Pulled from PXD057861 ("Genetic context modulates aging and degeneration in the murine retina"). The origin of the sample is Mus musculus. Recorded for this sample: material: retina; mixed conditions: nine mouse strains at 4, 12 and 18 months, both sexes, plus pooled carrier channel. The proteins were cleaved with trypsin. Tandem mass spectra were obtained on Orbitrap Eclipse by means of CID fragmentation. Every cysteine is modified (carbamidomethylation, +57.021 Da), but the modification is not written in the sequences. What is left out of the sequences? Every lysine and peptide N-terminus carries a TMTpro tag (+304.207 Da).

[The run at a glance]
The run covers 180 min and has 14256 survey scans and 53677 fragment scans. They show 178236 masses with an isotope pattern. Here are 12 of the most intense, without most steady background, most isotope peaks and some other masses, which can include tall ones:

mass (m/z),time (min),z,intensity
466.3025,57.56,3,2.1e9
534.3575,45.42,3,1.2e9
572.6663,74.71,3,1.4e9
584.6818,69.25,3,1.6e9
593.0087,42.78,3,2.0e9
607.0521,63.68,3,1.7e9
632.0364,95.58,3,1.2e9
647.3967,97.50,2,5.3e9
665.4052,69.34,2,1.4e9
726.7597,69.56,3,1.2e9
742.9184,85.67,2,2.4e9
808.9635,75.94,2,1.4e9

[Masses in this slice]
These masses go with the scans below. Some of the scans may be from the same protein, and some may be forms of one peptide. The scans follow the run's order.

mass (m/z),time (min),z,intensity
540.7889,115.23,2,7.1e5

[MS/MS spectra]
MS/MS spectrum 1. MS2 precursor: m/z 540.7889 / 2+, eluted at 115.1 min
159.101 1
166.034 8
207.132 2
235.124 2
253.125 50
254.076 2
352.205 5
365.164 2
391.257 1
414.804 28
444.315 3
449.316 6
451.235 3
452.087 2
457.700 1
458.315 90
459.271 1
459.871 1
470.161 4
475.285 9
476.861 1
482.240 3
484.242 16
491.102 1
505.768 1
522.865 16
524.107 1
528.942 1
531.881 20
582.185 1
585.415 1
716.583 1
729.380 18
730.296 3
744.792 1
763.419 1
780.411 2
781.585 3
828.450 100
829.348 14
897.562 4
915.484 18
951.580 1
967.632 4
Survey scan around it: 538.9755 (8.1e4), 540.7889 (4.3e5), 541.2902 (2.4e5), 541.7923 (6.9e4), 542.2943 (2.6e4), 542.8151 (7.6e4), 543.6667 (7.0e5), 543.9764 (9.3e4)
Top candidate: GYGFVSF (confidence 95%)
Fragment ions:
* 828.450 = b5
* 253.125 = y2
* 729.380 = b4
* 915.484 = b6

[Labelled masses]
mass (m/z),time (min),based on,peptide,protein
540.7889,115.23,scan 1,GYGFVSF,Tia1 (or a close relative)